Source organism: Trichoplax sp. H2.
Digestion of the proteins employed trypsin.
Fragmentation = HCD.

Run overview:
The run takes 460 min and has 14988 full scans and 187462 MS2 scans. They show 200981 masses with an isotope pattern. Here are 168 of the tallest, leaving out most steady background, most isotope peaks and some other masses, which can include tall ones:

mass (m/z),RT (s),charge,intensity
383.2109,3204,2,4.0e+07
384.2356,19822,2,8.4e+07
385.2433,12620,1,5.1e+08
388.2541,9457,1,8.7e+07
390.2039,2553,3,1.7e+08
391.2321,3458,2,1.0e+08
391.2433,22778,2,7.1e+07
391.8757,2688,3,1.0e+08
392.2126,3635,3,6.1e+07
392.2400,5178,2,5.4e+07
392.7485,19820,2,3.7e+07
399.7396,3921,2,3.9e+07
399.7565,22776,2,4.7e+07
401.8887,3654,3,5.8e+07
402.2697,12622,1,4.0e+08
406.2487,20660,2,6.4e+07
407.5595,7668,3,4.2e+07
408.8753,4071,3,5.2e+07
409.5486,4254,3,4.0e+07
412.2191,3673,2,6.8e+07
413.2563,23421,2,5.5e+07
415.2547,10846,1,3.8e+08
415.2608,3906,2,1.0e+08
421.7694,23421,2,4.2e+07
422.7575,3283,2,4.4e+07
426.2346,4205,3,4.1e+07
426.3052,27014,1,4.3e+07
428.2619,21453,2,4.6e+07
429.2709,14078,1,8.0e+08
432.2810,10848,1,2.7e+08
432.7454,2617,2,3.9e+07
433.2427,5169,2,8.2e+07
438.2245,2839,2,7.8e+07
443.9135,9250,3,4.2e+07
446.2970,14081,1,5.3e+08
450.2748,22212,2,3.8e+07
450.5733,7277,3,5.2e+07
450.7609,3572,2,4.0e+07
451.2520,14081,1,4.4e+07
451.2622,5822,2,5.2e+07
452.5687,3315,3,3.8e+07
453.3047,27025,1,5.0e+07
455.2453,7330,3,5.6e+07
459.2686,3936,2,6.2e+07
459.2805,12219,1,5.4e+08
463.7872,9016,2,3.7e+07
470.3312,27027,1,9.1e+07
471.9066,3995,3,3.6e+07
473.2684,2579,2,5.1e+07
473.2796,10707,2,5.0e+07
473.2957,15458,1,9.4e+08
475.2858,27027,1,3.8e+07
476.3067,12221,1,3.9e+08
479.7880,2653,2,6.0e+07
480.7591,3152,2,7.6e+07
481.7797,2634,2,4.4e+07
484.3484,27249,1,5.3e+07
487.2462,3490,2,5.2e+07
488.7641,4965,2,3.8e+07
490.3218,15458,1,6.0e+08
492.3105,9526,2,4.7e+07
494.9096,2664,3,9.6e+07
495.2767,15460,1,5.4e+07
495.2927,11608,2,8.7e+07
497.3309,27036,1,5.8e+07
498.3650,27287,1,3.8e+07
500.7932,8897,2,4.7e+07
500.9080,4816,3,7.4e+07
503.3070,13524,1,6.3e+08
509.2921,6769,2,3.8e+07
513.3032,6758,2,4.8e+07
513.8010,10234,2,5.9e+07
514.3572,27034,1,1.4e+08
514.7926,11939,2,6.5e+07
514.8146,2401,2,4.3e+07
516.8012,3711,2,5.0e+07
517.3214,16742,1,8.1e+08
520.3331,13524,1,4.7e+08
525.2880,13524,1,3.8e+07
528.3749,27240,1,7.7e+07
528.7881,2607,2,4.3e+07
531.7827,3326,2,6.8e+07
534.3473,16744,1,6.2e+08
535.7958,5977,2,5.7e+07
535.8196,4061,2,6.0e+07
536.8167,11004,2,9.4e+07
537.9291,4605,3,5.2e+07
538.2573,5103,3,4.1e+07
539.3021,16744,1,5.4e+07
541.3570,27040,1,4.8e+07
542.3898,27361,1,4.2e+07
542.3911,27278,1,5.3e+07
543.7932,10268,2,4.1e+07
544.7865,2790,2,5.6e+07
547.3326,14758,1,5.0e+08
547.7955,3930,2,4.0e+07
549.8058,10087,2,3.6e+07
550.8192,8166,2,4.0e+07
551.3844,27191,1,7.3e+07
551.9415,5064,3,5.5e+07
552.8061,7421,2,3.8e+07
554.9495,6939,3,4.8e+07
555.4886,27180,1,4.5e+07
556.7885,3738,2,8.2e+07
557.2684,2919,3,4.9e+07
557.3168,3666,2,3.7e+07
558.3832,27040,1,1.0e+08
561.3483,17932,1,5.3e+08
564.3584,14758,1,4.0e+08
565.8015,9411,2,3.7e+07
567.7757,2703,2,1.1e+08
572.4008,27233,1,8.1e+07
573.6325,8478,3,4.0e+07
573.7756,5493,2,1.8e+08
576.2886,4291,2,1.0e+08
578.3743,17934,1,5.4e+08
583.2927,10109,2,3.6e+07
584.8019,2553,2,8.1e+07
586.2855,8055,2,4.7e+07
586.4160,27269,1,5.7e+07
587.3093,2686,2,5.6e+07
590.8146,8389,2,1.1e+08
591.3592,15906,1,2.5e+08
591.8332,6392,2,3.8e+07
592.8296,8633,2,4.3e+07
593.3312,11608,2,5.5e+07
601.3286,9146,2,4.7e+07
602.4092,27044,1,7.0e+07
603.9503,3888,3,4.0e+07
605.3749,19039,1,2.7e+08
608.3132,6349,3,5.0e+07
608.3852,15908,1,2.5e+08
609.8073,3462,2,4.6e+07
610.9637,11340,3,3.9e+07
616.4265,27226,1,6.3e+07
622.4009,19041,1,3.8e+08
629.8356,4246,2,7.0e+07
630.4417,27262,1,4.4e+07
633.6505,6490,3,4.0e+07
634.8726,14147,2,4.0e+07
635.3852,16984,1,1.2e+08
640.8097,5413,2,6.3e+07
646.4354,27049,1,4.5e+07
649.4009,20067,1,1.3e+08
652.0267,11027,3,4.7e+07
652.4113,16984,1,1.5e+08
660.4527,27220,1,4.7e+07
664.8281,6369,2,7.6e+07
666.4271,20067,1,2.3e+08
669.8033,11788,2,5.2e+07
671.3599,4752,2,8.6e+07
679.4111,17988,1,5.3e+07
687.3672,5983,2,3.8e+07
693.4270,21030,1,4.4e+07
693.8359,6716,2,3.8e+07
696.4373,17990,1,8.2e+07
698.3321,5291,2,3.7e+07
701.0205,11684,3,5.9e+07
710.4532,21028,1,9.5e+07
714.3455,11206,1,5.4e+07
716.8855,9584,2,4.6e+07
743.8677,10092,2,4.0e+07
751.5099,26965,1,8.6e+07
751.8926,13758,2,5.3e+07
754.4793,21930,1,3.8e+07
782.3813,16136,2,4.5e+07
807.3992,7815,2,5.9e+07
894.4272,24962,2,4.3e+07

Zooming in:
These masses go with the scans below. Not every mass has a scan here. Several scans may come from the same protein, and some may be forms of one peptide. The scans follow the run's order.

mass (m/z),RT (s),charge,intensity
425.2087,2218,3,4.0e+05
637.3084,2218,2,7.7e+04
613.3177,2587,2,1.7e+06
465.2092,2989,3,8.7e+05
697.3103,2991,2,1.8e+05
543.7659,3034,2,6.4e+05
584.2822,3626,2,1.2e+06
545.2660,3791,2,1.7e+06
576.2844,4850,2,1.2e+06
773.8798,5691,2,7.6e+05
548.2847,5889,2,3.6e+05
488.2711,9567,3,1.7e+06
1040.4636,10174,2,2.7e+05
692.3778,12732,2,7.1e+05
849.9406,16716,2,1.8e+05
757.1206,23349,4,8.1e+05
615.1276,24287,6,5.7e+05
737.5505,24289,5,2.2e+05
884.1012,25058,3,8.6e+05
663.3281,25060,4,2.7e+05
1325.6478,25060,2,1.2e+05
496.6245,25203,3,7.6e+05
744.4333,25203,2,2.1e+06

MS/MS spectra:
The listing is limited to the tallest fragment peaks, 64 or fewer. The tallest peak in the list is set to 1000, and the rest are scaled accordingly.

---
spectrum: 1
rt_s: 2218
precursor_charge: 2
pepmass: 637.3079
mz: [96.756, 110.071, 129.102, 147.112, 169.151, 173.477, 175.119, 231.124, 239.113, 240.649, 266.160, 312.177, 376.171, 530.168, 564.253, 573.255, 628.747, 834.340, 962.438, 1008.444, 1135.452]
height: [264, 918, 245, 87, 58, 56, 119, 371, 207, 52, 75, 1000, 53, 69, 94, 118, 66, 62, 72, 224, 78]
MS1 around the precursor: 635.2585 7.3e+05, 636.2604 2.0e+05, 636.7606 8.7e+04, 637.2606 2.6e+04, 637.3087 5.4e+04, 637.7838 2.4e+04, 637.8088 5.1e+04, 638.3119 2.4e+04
Assigned peaks:
110.071	immonium H
175.119	y1
239.113	int. HT
266.160	b2
312.177	y2
564.253	y9-H2O^2+
573.255	y9^2+
962.438	b8
1008.444	y8
Potential peptides: {"KHTMSYVDHR": "90%"}
From: Succinate dehydrogenase [ubiquinone] flavoprotein subunit, mitochondrial (TRIADDRAFT_38520, B3SD21, Trichoplax adhaerens)

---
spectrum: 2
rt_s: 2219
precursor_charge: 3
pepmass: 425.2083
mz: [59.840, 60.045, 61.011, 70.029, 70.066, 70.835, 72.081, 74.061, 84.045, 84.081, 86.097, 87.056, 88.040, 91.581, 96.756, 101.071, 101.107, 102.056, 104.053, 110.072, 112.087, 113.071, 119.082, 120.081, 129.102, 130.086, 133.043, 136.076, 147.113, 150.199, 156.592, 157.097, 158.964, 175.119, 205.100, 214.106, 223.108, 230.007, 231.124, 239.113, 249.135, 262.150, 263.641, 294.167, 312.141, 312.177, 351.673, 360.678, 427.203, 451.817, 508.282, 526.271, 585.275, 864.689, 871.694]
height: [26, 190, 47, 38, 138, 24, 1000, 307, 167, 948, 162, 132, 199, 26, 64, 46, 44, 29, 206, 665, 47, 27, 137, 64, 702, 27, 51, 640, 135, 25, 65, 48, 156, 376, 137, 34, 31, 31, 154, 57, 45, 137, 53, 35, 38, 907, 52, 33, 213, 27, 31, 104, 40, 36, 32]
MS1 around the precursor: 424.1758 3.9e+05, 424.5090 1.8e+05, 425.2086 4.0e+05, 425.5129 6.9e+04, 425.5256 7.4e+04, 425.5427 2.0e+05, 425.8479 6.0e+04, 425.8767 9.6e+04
Assigned peaks:
60.045	immonium S
72.081	immonium V
74.061	immonium T
84.081	immonium K-NH3
88.040	immonium D
101.107	a1
104.053	immonium M
110.072	immonium H
112.087	immonium R-NH3
136.076	immonium Y
156.592	y2^2+
175.119	y1
205.100	y3-H2O^2+
214.106	y3^2+
239.113	int. HT
249.135	b2-NH3
263.641	y4^2+
294.167	y2-H2O
312.177	y2
427.203	y3
526.271	y4
585.275	b5
Potential peptides: {"KHTMSYVDHR": "99%"}
From: Succinate dehydrogenase [ubiquinone] flavoprotein subunit, mitochondrial (TRIADDRAFT_38520, B3SD21, Trichoplax adhaerens)

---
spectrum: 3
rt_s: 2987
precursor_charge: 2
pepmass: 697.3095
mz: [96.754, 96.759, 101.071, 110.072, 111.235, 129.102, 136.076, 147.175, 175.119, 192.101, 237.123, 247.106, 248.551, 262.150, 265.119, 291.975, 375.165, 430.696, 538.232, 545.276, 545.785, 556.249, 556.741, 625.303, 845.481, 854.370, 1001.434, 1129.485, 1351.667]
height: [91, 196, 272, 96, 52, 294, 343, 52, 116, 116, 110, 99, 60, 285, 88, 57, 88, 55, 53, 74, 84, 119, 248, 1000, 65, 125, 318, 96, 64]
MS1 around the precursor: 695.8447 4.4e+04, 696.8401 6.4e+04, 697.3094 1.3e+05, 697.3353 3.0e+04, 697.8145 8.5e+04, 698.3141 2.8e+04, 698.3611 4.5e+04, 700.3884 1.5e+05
Assigned peaks:
101.071	immonium Q
110.072	immonium H
136.076	immonium Y
175.119	y1
237.123	a2
247.106	b2-H2O
262.150	y2
265.119	b2
375.165	b3-H2O
556.249	y9-H2O^2+
556.741	y9-NH3^2+
625.303	y5
854.370	y7
1001.434	y8
1129.485	y9
Potential peptides: {"YTQFNDPHESR": "99%"}
From: MADS-box domain-containing protein (TRIADDRAFT_22691, B3RSU3, Trichoplax adhaerens)

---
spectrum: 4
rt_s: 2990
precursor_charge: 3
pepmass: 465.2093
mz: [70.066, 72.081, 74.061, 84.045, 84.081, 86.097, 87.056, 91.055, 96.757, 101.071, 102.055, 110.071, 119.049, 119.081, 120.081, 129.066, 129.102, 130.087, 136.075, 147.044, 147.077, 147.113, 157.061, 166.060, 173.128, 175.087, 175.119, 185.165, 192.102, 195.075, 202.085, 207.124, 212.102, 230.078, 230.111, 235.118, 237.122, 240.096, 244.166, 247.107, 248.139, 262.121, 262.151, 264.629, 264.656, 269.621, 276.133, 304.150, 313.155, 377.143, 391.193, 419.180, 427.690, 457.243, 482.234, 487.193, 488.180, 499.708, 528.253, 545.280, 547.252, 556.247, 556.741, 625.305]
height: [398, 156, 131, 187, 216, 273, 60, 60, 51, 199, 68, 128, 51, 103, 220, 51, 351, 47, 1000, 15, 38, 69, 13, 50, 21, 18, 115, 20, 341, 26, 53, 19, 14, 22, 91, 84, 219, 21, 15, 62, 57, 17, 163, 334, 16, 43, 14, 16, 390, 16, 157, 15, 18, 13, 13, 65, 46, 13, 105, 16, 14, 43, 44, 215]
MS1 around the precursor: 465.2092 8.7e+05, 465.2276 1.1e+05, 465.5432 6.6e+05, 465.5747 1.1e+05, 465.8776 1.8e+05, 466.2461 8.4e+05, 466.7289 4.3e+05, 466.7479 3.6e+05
Same neutral mass as scan 3, at another charge and at about the same time. The peaks in common include that scan's y1, y2 and y5.
Assigned peaks:
70.066	immonium P
74.061	immonium T
84.045	immonium E-H2O
87.056	immonium N
101.071	immonium Q
102.055	immonium E
110.071	immonium H
120.081	immonium F
136.075	immonium Y
175.119	y1
207.124	int. PH-CO
230.078	int. ND
235.118	int. PH
237.122	a2
247.107	b2-H2O
248.139	int. QF-CO
262.151	y2
264.629	y4^2+
276.133	int. QF
304.150	y5-H2O^2+
313.155	y5^2+
377.143	int. FND
391.193	y3
419.180	y7-NH3^2+
427.690	y7^2+
528.253	y4
556.247	y9-H2O^2+
556.741	y9-NH3^2+
625.305	y5
Potential peptides: {"YTQFNDPHESR": "99%"}
From: MADS-box domain-containing protein (TRIADDRAFT_22691, B3RSU3, Trichoplax adhaerens)

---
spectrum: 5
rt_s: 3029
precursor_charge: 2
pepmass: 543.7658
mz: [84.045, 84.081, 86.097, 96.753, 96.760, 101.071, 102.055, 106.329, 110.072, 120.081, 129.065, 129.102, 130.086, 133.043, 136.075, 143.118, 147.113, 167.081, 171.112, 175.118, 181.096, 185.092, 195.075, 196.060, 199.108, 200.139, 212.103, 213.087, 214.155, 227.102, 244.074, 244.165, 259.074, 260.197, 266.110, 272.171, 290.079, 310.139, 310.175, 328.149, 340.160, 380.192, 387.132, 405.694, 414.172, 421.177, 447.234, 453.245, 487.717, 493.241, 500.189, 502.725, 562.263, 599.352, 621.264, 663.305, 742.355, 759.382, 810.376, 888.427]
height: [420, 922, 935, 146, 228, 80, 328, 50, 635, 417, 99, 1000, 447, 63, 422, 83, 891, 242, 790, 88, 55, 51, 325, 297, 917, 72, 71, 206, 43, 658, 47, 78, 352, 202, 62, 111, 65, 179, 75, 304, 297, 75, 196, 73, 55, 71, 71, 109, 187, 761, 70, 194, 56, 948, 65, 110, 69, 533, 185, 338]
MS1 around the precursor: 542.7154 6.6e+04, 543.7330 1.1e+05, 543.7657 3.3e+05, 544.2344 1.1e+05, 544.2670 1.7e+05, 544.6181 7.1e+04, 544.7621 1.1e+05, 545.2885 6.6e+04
Assigned peaks:
84.045	immonium E-H2O
84.081	immonium K-NH3
86.097	immonium L/I
101.071	immonium Q
102.055	immonium E
129.102	y1-H2O
130.086	y1-NH3
133.043	immonium C(cam)
147.113	y1
171.112	a2
181.096	b2-H2O
199.108	b2
212.103	int. PN
227.102	int. PE
260.197	y2
290.079	int. EC[+57.0215]
310.139	b3-H2O
328.149	b3
340.160	int. PNQ
380.192	y6^2+
387.132	int. PEC[+57.0215]
453.245	int. PNQI
493.241	y8^2+
500.189	int. C[+57.0215]PNQ
599.352	y5
742.355	y6-NH3
759.382	y6
888.427	y7
Potential peptides: {"TPEC[+57.0215]PNQIK": "99%"}
From: MYND-type domain-containing protein (TRIADDRAFT_57374, B3RZ96, Trichoplax adhaerens)

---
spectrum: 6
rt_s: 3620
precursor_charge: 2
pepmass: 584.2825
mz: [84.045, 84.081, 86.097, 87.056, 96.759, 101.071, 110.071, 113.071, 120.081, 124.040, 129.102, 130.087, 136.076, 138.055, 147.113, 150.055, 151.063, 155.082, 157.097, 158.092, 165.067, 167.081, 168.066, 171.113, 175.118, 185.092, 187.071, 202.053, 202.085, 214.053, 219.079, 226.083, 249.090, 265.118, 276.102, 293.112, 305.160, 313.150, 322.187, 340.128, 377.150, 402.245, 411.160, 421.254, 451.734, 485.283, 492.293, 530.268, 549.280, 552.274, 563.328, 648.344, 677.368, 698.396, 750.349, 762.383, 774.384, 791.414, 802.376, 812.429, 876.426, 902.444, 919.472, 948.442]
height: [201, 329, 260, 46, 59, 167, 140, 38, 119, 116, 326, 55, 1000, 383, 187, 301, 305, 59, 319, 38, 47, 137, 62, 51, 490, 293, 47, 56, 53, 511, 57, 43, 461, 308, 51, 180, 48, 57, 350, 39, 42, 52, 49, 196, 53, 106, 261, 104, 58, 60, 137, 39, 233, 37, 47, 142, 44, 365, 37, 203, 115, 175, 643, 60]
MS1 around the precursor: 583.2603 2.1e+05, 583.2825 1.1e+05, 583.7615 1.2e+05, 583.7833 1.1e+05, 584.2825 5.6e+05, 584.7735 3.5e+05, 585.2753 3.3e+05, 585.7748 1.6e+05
Assigned peaks:
84.045	immonium Q-NH3
87.056	immonium N
101.071	immonium Q
120.081	immonium F
158.092	y1-NH3
175.118	y1
185.092	b2-CH4SO
249.090	b2
305.160	y2-NH3
313.150	b3-CH4SO
322.187	y2
377.150	b3
421.254	y3
492.293	y4
563.328	y5
677.368	y6
774.384	y7-NH3
791.414	y7
902.444	y8-NH3
919.472	y8
Potential peptides: {"TM[+15.9949]QNNAAVFR": "99%"}
From: Succinate dehydrogenase [ubiquinone] flavoprotein subunit, mitochondrial (TRIADDRAFT_38520, B3SD21, Trichoplax adhaerens)

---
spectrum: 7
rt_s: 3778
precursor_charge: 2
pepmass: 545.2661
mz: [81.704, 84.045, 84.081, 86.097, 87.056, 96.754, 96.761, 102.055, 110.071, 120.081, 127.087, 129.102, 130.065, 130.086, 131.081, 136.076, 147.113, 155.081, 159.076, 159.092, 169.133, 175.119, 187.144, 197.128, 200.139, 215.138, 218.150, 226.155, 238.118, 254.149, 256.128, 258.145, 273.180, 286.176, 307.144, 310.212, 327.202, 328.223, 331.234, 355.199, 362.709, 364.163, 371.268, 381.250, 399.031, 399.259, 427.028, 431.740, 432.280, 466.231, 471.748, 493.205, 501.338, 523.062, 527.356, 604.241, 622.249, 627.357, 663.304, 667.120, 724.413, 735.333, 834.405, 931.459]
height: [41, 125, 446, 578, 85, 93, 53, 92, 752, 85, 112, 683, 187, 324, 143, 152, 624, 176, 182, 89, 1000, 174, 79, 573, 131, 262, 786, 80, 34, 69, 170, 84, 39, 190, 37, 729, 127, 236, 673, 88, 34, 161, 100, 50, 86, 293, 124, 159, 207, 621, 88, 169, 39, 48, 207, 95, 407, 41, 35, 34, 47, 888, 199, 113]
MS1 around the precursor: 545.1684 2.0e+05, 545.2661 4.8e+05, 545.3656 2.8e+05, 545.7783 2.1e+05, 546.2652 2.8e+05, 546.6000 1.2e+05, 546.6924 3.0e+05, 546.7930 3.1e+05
Assigned peaks:
84.045	immonium E-H2O
84.081	immonium K-NH3
86.097	immonium L/I
102.055	immonium E
129.102	y1-H2O
130.086	y1-NH3
131.081	a2
147.113	y1
159.076	b2
238.118	b3-H2O
254.149	int. GPV
256.128	b3
307.144	y2
310.212	int. PVL
327.202	a4
355.199	b4
364.163	y3
466.231	y8^2+
493.205	y4
604.241	y5-H2O
622.249	y5
735.333	y6
834.405	y7
931.459	y8
Potential peptides: {"TGPVLEEGC[+57.0215]K": "99%"}
From: Succinate dehydrogenase [ubiquinone] flavoprotein subunit, mitochondrial (TRIADDRAFT_38520, B3SD21, Trichoplax adhaerens)

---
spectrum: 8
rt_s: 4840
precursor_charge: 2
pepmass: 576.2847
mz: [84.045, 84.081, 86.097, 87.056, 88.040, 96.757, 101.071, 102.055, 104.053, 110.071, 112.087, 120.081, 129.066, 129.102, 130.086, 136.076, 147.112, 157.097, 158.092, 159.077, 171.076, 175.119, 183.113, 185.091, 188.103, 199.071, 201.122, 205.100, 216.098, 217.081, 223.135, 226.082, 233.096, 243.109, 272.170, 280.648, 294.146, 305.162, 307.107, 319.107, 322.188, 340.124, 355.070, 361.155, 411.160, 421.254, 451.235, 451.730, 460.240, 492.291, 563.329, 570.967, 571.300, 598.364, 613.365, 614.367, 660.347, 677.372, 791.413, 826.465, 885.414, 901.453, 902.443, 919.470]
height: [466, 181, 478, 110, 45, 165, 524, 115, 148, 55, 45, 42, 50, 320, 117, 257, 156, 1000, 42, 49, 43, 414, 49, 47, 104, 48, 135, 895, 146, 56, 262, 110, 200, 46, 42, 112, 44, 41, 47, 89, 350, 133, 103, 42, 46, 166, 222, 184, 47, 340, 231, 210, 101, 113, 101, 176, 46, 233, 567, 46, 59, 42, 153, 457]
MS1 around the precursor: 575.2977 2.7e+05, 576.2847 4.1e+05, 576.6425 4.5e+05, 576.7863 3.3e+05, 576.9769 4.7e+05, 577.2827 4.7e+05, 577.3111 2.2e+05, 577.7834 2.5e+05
Against scan 6, this peptide measures about 16.00 Da lighter. The peaks in common include that scan's y1, y2, y3, y4, y5, y6, y7 and y8. Shifted by that mass: scan 6's b2 to 233.096, b3 to 361.155.
Assigned peaks:
84.045	immonium Q-NH3
87.056	immonium N
101.071	immonium Q
104.053	immonium M
112.087	immonium R-NH3
120.081	immonium F
158.092	y1-NH3
175.119	y1
205.100	a2
233.096	b2
243.109	int. QN
305.162	y2-NH3
322.188	y2
361.155	b3
421.254	y3
451.730	y8-NH3^2+
460.240	y8^2+
492.291	y4
563.329	y5
660.347	y6-NH3
677.372	y6
791.413	y7
902.443	y8-NH3
919.470	y8
Potential peptides: {"TMQNNAAVFR": "99%"}
From: Succinate dehydrogenase [ubiquinone] flavoprotein subunit, mitochondrial (TRIADDRAFT_38520, B3SD21, Trichoplax adhaerens)

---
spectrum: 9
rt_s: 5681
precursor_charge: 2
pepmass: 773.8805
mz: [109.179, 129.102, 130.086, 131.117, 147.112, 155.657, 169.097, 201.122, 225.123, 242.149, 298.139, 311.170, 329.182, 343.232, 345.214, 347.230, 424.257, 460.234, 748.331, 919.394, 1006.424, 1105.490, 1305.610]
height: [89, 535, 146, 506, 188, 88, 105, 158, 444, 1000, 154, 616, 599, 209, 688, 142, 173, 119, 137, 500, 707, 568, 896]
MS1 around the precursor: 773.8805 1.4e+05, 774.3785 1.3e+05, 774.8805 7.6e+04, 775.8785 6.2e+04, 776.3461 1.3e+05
Assigned peaks:
129.102	y1-H2O
130.086	y1-NH3
147.112	y1
201.122	int. SI
225.123	b2-NH3
242.149	b2
311.170	b3-H2O
329.182	b3
345.214	y3
424.257	b4-H2O
460.234	y4
748.331	y6
919.394	y8
1006.424	y9
1105.490	y10
1305.610	y12
Potential peptides: {"IQSIVSGNC[+57.0215]QDPTK": "99%"}
From: Protein arginine N-methyltransferase (TRIADDRAFT_59862, B3S6M9, Trichoplax adhaerens)

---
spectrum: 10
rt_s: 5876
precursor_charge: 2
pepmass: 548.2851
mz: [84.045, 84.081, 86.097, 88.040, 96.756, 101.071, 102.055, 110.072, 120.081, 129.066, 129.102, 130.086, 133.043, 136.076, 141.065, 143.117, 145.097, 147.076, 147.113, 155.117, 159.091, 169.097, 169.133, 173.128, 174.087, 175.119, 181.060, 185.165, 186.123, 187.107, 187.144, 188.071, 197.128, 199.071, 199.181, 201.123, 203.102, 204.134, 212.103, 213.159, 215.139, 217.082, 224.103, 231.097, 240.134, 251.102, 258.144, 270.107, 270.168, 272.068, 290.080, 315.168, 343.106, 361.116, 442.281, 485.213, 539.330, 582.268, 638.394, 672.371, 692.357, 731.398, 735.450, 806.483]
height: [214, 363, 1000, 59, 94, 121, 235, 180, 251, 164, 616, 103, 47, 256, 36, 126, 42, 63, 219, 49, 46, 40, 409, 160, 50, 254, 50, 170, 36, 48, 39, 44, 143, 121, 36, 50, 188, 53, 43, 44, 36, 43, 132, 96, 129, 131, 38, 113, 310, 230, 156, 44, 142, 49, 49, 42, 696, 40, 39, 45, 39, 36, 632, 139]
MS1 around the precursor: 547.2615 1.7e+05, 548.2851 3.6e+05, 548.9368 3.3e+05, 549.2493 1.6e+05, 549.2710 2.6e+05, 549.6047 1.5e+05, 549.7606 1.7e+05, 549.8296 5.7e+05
Assigned peaks:
84.045	immonium E-H2O
102.055	a1
133.043	immonium C(cam)
175.119	y1
270.168	y5^2+
272.068	b2-H2O
290.080	b2
343.106	b3-H2O
361.116	b3
442.281	y4
539.330	y5
638.394	y6
735.450	y7
806.483	y8
Potential peptides: {"EC[+57.0215]APVPPAVR": "99%"}
From: Succinate dehydrogenase [ubiquinone] flavoprotein subunit, mitochondrial (TRIADDRAFT_38520, B3SD21, Trichoplax adhaerens)

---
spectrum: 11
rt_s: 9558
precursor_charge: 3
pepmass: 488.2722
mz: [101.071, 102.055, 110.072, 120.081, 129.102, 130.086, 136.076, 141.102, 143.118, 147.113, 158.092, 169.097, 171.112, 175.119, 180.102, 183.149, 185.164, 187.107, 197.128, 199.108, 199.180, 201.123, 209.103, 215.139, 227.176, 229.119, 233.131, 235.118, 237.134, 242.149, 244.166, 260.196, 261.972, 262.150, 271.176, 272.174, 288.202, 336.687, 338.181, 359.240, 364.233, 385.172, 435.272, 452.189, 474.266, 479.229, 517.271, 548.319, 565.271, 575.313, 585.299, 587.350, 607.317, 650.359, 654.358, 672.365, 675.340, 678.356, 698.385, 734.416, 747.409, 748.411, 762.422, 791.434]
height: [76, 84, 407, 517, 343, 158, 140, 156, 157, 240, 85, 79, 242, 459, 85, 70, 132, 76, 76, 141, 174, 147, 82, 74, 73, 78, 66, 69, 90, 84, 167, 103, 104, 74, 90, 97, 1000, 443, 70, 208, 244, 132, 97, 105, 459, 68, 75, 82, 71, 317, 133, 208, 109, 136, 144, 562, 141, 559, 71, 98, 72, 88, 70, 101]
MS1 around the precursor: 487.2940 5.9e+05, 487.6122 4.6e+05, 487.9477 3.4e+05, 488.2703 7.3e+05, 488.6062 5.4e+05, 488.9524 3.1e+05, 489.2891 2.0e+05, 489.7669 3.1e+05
Assigned peaks:
110.072	immonium H
158.092	y1-NH3
171.112	int. PT-CO
175.119	y1
199.108	int. PT
199.180	a2
201.123	int. DL-CO
209.103	int. HA
227.176	b2
229.119	int. DL
242.149	int. GAI
271.176	y2-NH3
288.202	y2
336.687	y6^2+
364.233	b3
385.172	int. PTAD
435.272	b4
474.266	y4
575.313	y5
607.317	b6
650.359	a7
654.358	y6-H2O
672.365	y6
678.356	b7
791.434	b8
Potential peptides: {"LLHAN[+0.9840]GAIPTADLR": "95%"}
From: Succinate dehydrogenase [ubiquinone] flavoprotein subunit, mitochondrial (TRIADDRAFT_38520, B3SD21, Trichoplax adhaerens)

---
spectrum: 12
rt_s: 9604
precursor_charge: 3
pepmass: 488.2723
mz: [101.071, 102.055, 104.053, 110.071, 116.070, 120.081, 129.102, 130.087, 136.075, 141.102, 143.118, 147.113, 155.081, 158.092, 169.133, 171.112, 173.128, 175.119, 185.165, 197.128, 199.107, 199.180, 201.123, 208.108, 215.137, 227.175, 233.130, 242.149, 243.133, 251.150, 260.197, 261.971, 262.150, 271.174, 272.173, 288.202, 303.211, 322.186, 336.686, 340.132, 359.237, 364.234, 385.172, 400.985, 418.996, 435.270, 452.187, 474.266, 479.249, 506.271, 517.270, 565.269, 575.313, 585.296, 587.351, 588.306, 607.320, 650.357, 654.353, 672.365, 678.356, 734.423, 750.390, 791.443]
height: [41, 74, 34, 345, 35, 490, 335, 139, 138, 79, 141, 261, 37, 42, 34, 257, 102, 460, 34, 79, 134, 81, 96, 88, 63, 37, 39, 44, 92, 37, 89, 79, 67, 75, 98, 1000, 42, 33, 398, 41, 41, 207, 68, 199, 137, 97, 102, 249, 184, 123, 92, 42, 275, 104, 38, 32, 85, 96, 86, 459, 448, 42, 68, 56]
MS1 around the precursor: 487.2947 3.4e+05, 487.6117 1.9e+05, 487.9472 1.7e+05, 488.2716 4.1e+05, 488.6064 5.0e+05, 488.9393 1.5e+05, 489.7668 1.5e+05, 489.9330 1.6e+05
The same precursor as scan 11. Shared peaks include scan 11's b7, b8, y1, y2, y4, y5, y6 and y6^2+.
Assigned peaks:
110.071	immonium H
158.092	y1-NH3
171.112	int. PT-CO
175.119	y1
199.107	int. PT
199.180	a2
227.175	b2
242.149	int. GAI
251.150	int. LH
271.174	y2-NH3
288.202	y2
322.186	int. LHA
336.686	y6^2+
364.234	b3
385.172	int. PTAD
435.270	b4
474.266	y4
575.313	y5
588.306	b12^2+
607.320	b6
650.357	a7
654.353	y6-H2O
672.365	y6
678.356	b7
791.443	b8
Potential peptides: {"LLHAN[+0.9840]GAIPTADLR": "98%"}
From: Succinate dehydrogenase [ubiquinone] flavoprotein subunit, mitochondrial (TRIADDRAFT_38520, B3SD21, Trichoplax adhaerens)

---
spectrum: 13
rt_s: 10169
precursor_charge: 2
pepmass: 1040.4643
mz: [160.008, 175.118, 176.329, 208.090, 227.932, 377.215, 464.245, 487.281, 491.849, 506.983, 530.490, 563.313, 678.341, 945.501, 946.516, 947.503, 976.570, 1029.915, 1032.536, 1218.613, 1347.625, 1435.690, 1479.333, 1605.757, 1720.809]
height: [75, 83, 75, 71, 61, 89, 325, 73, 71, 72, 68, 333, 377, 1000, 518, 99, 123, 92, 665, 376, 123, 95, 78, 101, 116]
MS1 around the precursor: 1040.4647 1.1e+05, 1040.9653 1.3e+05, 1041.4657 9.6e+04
Assigned peaks: no ion series assigned
Potential peptides: not identified

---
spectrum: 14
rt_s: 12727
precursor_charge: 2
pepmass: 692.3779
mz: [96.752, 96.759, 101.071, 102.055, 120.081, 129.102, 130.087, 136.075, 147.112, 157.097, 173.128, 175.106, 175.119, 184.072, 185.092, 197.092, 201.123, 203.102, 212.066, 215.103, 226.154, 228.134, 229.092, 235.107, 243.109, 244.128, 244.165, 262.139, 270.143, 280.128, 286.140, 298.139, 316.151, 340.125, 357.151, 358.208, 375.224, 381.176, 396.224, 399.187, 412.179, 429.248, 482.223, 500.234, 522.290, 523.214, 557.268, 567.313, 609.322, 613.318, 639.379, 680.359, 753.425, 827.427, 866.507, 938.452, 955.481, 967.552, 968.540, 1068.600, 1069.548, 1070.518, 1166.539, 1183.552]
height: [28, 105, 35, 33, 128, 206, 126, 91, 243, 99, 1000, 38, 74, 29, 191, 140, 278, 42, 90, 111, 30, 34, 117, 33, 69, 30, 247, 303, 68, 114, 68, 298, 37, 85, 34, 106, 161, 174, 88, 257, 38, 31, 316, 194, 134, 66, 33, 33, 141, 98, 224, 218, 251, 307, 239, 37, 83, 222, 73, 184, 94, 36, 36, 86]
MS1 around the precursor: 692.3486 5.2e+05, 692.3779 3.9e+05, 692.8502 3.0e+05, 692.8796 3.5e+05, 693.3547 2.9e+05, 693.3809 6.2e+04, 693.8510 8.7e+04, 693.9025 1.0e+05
Assigned peaks:
129.102	y1-H2O
130.087	y1-NH3
147.112	y1
197.092	b2-H2O
215.103	b2
226.154	y2-H2O
244.165	y2
298.139	b3-H2O
316.151	b3
358.208	y3
396.224	int. NPLA
399.187	b4-H2O
429.248	y4
500.234	b5-H2O
613.318	b6-H2O
639.379	y6
753.425	y7
866.507	y8
967.552	y9
1068.600	y10
Potential peptides: {"[+42.0106]-ATTTTINPLANPK": "99%"}
From: MYND-type domain-containing protein (TRIADDRAFT_57374, B3RZ96, Trichoplax adhaerens)
Another precursor seems to contribute: SLNNQFASFIDK (2+), giving b2 201.123, y2 262.139, y3 375.224, y4 522.290, b5 557.268, y5 609.322, y6 680.359, y7 827.427, y8 955.481

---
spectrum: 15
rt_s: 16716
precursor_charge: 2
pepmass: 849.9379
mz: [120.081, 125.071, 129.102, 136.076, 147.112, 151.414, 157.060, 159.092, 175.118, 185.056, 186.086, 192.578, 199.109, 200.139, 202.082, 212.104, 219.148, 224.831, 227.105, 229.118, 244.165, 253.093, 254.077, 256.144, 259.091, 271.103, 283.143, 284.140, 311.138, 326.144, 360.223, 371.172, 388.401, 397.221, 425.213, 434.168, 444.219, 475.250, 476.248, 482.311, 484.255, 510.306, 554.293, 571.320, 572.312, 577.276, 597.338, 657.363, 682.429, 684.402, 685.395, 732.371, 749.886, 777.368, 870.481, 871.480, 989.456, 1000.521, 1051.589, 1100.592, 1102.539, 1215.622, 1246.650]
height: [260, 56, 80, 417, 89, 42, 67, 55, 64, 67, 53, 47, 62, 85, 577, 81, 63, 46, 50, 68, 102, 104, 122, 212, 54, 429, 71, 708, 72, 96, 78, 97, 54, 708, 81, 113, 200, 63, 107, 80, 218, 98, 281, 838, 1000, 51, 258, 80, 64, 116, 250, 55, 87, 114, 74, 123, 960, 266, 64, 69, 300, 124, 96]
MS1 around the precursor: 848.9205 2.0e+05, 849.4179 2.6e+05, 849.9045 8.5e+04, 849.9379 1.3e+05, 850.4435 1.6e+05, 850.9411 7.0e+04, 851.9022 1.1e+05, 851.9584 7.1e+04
Assigned peaks:
159.092	immonium W
175.118	y1
476.248	y4
484.255	b4
597.338	b5
749.886	y13^2+
777.368	y7
989.456	y9
1102.539	y10
1215.622	y11
Potential peptides: {"ISPWILPDSVDEATR": "99%"}
From: Protein arginine N-methyltransferase (TRIADDRAFT_59862, B3S6M9, Trichoplax adhaerens)
Another precursor seems to contribute: NSSYFVEWIPNNVK (2+), giving y1 147.112, b2 202.082, y3 360.223, y5 571.320, y6 684.402, y7 870.481

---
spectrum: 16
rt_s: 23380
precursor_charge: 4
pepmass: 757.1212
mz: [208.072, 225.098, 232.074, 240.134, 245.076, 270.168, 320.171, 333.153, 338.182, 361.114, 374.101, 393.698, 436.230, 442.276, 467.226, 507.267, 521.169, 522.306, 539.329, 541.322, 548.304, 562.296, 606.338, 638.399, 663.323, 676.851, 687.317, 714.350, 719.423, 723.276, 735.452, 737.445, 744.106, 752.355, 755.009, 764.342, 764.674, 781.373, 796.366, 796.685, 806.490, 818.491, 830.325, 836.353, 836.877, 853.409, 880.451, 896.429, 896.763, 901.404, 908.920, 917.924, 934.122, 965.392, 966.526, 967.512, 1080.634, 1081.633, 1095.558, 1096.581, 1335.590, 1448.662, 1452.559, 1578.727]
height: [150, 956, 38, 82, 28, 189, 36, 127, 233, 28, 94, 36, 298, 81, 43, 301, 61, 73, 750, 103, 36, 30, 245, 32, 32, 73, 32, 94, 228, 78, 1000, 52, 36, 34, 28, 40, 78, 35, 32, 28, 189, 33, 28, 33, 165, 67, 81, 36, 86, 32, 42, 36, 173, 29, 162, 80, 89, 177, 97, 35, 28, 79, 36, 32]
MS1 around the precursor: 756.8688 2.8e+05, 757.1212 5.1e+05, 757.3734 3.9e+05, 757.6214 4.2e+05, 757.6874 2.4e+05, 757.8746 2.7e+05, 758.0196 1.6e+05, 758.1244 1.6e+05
Assigned peaks:
225.098	b2
232.074	int. C[+57.0215]A
245.076	int. DE
270.168	y5^2+
320.171	b3-H2O
338.182	b3
393.698	b6^2+
442.276	y4
467.226	b4
522.306	y5-NH3
539.329	y5
548.304	b9^2+
562.296	int. LEYR
638.399	y6
663.323	b11^2+
676.851	y12^2+
735.452	y7
752.355	prec-H2O^4+
796.366	b20^3+
806.490	y8
836.877	b14^2+
853.409	y22^3+
896.429	y23^3+
896.763	y23^3+ isotope
901.404	b15^2+
934.122	y24^3+
966.526	y9
1095.558	y10
Potential peptides: {"SHLEYRPVIDDTMDEKEC[+57.0215]APVPPAVR at M+1": "99%"}
From: Succinate dehydrogenase [ubiquinone] flavoprotein subunit, mitochondrial (TRIADDRAFT_38520, B3SD21, Trichoplax adhaerens)

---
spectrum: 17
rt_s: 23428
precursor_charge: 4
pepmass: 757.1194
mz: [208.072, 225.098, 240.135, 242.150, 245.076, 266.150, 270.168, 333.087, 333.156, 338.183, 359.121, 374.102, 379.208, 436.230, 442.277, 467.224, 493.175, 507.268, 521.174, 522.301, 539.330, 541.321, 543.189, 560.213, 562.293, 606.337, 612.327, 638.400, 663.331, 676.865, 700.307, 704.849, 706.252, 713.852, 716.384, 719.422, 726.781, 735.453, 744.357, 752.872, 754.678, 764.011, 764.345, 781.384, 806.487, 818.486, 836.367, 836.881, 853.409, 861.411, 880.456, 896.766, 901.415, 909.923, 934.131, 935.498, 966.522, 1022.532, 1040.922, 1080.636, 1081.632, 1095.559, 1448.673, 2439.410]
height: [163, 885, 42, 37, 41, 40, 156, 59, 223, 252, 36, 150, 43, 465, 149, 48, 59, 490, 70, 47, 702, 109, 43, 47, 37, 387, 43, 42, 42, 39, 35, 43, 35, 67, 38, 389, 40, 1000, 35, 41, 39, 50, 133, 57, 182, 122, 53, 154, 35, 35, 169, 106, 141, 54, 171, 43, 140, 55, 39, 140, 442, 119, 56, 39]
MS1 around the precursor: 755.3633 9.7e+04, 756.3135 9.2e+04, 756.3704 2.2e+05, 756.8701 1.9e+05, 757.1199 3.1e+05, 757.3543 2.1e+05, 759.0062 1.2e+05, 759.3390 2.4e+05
Assigned peaks:
225.098	b2
245.076	int. DE
266.150	int. PPA
270.168	y5^2+
338.183	b3
442.277	y4
467.224	b4
522.301	y5-NH3
539.330	y5
612.327	y11^2+
638.400	y6
663.331	b11^2+
676.865	y12^2+
704.849	b12-H2O^2+
713.852	b12^2+
735.453	y7
764.011	b19^3+
764.345	b19^3+ isotope
806.487	y8
836.881	b14^2+
853.409	y22^3+
901.415	b15^2+
934.131	y24^3+
966.522	y9
1095.559	y10
Potential peptides: {"SHLEYRPVIDDTMDEKEC[+57.0215]APVPPAVR at M+1": "99%"}
From: Succinate dehydrogenase [ubiquinone] flavoprotein subunit, mitochondrial (TRIADDRAFT_38520, B3SD21, Trichoplax adhaerens)

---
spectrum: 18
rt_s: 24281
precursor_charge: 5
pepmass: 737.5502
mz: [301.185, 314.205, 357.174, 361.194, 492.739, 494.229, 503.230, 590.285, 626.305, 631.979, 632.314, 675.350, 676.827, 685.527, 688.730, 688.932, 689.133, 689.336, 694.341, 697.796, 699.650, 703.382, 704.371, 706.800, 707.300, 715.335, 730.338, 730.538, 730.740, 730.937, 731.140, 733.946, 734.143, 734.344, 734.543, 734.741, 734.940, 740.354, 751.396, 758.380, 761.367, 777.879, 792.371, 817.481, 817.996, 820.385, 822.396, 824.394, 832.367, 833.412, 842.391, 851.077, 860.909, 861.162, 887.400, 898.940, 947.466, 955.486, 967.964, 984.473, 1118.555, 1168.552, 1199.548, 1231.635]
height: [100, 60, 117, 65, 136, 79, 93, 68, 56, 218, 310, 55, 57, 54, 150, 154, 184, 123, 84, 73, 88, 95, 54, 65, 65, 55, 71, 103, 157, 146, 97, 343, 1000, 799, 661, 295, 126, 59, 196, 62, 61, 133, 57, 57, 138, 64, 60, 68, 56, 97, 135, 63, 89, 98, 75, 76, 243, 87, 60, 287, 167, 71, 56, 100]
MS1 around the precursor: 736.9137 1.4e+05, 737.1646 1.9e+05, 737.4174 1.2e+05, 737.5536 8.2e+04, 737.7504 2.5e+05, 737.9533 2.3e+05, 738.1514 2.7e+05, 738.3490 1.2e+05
Assigned peaks:
361.194	y2
492.739	y7^2+
494.229	b8-H2O^2+
503.230	b8^2+
626.305	y4
631.979	y15^3+
632.314	y15^3+ isotope
676.827	y10-NH3^2+
688.730	y27^5+
688.932	y27^5+ isotope
689.133	y27^5+ 2nd isotope
689.336	y27^5+ 3rd isotope
697.796	b11-H2O^2+
706.800	b11^2+
707.300	b11^2+ isotope
733.946	prec-H2O^5+
734.143	prec-NH3^5+
734.344	prec-NH3^5+ isotope
734.543	prec-NH3^5+ 2nd isotope
734.741	prec-NH3^5+ 3rd isotope
740.354	y5
777.879	y12^2+
842.391	y13^2+
898.940	y14^2+
947.466	y15^2+
984.473	y7
Potential peptides: {"EDFKDRVDEYDYSKPLEGQQEKPFNQHWR": "90%"}
From: Succinate dehydrogenase [ubiquinone] flavoprotein subunit, mitochondrial (TRIADDRAFT_38520, B3SD21, Trichoplax adhaerens)

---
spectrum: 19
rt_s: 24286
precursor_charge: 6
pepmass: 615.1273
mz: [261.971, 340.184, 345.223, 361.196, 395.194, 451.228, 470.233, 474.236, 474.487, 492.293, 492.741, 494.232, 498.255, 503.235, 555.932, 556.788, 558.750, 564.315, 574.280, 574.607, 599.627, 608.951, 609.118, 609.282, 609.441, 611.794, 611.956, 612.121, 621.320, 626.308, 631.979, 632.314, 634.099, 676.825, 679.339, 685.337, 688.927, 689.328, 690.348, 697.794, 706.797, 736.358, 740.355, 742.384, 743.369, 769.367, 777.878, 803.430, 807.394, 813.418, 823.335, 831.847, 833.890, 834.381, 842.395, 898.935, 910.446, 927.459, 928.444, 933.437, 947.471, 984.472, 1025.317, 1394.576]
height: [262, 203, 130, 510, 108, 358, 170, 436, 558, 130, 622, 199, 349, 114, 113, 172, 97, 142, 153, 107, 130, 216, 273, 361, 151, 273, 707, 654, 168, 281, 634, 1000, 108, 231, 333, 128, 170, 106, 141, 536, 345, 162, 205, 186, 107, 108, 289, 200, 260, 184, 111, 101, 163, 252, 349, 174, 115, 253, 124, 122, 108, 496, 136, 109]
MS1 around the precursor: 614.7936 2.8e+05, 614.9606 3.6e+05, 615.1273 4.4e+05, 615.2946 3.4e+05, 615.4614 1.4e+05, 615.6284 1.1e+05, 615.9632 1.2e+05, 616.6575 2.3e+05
Assigned peaks:
340.184	int. PLE
361.196	y2
492.741	y7^2+
494.232	b8-H2O^2+
498.255	y3
503.235	b8^2+
556.788	y8^2+
558.750	b9-H2O^2+
599.627	y14^3+
609.282	y4-NH3
611.794	prec-H2O^6+
611.956	prec-NH3^6+
612.121	prec-NH3^6+ isotope
626.308	y4
631.979	y15^3+
632.314	y15^3+ isotope
676.825	y10-NH3^2+
685.337	y10^2+
697.794	b11-H2O^2+
706.797	b11^2+
740.355	y5
769.367	y12-NH3^2+
777.878	y12^2+
823.335	b13-NH3^2+
831.847	b13^2+
833.890	y13-NH3^2+
842.395	y13^2+
898.935	y14^2+
947.471	y15^2+
984.472	y7
1394.576	b11-H2O
Potential peptides: {"EDFKDRVDEYDYSKPLEGQQEKPFNQHWR at M+2": "99%"}
From: Succinate dehydrogenase [ubiquinone] flavoprotein subunit, mitochondrial (TRIADDRAFT_38520, B3SD21, Trichoplax adhaerens)

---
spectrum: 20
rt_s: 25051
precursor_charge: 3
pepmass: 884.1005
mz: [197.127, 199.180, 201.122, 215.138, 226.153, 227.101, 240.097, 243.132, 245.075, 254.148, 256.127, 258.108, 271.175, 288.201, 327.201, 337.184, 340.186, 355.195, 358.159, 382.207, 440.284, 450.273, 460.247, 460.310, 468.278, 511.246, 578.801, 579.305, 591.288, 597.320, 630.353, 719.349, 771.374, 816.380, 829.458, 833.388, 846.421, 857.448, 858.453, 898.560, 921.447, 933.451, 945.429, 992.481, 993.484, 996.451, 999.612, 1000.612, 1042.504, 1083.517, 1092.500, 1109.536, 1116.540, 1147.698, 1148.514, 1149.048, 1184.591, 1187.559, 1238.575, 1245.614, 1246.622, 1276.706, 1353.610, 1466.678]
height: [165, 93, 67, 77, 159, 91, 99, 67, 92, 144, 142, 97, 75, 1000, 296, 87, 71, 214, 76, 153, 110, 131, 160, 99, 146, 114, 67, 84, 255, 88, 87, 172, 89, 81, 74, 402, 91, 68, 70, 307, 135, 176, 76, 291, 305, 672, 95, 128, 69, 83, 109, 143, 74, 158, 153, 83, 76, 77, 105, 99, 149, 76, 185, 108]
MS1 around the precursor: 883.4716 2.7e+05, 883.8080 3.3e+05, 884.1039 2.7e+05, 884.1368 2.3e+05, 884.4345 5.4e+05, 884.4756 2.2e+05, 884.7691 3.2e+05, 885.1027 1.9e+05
Assigned peaks:
197.127	int. PV
215.138	int. LE-CO
243.132	int. LE
245.075	int. DE
254.148	int. GPV
256.127	b3
271.175	y2-NH3
288.201	y2
327.201	a4
337.184	b4-H2O
355.195	b4
358.159	int. IDE
440.284	a5
450.273	b5-H2O
460.247	y4
468.278	b5
579.305	b6-H2O
591.288	y5
597.320	b6
719.349	y6
771.374	b14^2+
833.388	y7
996.451	y8
1092.500	y9-NH3
1109.536	y9
1184.591	b11
1238.575	y10
1353.610	y11
1466.678	y12
Potential peptides: {"TGPVLEEGC[+57.0215]KLIDEIYNQMGDIR": "99%"}
From: Succinate dehydrogenase [ubiquinone] flavoprotein subunit, mitochondrial (TRIADDRAFT_38520, B3SD21, Trichoplax adhaerens)

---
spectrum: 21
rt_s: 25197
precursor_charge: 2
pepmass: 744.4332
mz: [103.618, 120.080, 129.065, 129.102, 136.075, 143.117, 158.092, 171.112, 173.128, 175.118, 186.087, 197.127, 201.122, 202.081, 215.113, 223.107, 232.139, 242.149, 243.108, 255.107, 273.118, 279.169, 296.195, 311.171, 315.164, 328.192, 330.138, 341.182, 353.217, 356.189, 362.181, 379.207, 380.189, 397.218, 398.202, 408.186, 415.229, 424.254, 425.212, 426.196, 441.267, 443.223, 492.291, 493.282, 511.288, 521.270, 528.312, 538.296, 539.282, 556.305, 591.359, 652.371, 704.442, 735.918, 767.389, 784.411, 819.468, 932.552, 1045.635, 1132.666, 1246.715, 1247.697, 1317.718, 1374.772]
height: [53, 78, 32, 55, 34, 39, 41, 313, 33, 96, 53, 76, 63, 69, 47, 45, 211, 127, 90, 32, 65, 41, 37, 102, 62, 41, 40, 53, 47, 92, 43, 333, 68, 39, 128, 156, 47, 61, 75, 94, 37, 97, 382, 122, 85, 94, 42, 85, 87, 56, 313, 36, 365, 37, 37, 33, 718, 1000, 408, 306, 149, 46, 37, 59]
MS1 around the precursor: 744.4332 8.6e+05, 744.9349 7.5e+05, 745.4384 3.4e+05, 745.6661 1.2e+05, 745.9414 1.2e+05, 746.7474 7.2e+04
Assigned peaks:
120.080	immonium F
129.065	int. GA
143.117	a2
158.092	y1-NH3
171.112	b2
173.128	int. SL-CO
175.118	y1
186.087	int. AN
201.122	int. SL
202.081	int. NS
215.113	y2-NH3
232.139	y2
242.149	b3
243.108	int. GAN
255.107	int. ANS-H2O
273.118	int. ANS
315.164	int. NSL
330.138	int. GANS
356.189	b4
362.181	y3-NH3
379.207	y3
415.229	a5
425.212	b5-H2O
426.196	b5-NH3
441.267	int. LDLV
443.223	b5
492.291	y4
528.312	a6
538.296	b6-H2O
539.282	b6-NH3
556.305	b6
591.359	y5
704.442	y6
735.918	prec-NH3^2+
767.389	b8-NH3
784.411	b8
819.468	y7
932.552	y8
1045.635	y9
1132.666	y10
1246.715	y11
1374.772	y13
Potential peptides: {"LGANSLLDLVIFGR": "99%"}
From: Succinate dehydrogenase [ubiquinone] flavoprotein subunit, mitochondrial (TRIADDRAFT_38520, B3SD21, Trichoplax adhaerens)

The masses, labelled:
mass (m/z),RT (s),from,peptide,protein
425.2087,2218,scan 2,KHTMSYVDHR,"Succinate dehydrogenase [ubiquinone] flavoprotein subunit, mitochondrial (B3SD21)"
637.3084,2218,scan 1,KHTMSYVDHR,"Succinate dehydrogenase [ubiquinone] flavoprotein subunit, mitochondrial (B3SD21)"
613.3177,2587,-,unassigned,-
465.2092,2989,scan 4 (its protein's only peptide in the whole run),YTQFNDPHESR,MADS-box domain-containing protein (B3RSU3) (rests on one peptide)
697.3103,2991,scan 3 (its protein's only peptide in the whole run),YTQFNDPHESR,MADS-box domain-containing protein (B3RSU3) (rests on one peptide)
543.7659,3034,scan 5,TPEC[+57.0215]PNQIK,MYND-type domain-containing protein (B3RZ96)
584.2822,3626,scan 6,TM[+15.9949]QNNAAVFR,"Succinate dehydrogenase [ubiquinone] flavoprotein subunit, mitochondrial (B3SD21)"
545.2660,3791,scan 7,TGPVLEEGC[+57.0215]K,"Succinate dehydrogenase [ubiquinone] flavoprotein subunit, mitochondrial (B3SD21)"
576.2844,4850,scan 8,TMQNNAAVFR,"Succinate dehydrogenase [ubiquinone] flavoprotein subunit, mitochondrial (B3SD21)"
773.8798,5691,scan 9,IQSIVSGNC[+57.0215]QDPTK,Protein arginine N-methyltransferase (B3S6M9)
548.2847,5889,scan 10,EC[+57.0215]APVPPAVR,"Succinate dehydrogenase [ubiquinone] flavoprotein subunit, mitochondrial (B3SD21)"
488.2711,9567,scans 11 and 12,LLHAN[+0.9840]GAIPTADLR,"Succinate dehydrogenase [ubiquinone] flavoprotein subunit, mitochondrial (B3SD21)"
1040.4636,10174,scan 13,unassigned,-
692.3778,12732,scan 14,[+42.0106]-ATTTTINPLANPK,MYND-type domain-containing protein (B3RZ96)
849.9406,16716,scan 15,ISPWILPDSVDEATR,Protein arginine N-methyltransferase (B3S6M9)
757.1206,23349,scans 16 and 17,SHLEYRPVIDDTMDEKEC[+57.0215]APVPPAVR at M+1,"Succinate dehydrogenase [ubiquinone] flavoprotein subunit, mitochondrial (B3SD21)"
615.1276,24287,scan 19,EDFKDRVDEYDYSKPLEGQQEKPFNQHWR at M+2,"Succinate dehydrogenase [ubiquinone] flavoprotein subunit, mitochondrial (B3SD21)"
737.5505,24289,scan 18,EDFKDRVDEYDYSKPLEGQQEKPFNQHWR,"Succinate dehydrogenase [ubiquinone] flavoprotein subunit, mitochondrial (B3SD21)"
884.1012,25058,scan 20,TGPVLEEGC[+57.0215]KLIDEIYNQMGDIR,"Succinate dehydrogenase [ubiquinone] flavoprotein subunit, mitochondrial (B3SD21)"
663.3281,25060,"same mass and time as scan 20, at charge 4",TGPVLEEGC[+57.0215]KLIDEIYNQMGDIR,"Succinate dehydrogenase [ubiquinone] flavoprotein subunit, mitochondrial (B3SD21)"
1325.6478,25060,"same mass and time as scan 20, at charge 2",TGPVLEEGC[+57.0215]KLIDEIYNQMGDIR,"Succinate dehydrogenase [ubiquinone] flavoprotein subunit, mitochondrial (B3SD21)"
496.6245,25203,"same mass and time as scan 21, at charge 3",LGANSLLDLVIFGR,"Succinate dehydrogenase [ubiquinone] flavoprotein subunit, mitochondrial (B3SD21)"
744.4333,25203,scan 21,LGANSLLDLVIFGR,"Succinate dehydrogenase [ubiquinone] flavoprotein subunit, mitochondrial (B3SD21)"

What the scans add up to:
- Scans 1, 2, 6, 7, 8, 10, 11, 12, 16, 17, 18, 19, 20 and 21: 9 peptides of Succinate dehydrogenase [ubiquinone] flavoprotein subunit, mitochondrial (TRIADDRAFT_38520, B3SD21, Trichoplax adhaerens). These scans cover residues 376-389, 423-436, 442-474, 519-557 and 561-586 of its 588 residues.
- Scans 5 and 14: 2 peptides of MYND-type domain-containing protein (TRIADDRAFT_57374, B3RZ96, Trichoplax adhaerens). These scans cover residues 2-14 and 166-174 of its 368 residues.
- Scans 9 and 15: 2 peptides of Protein arginine N-methyltransferase (TRIADDRAFT_59862, B3S6M9, Trichoplax adhaerens). These scans cover residues 81-95 and 247-260 of its 619 residues.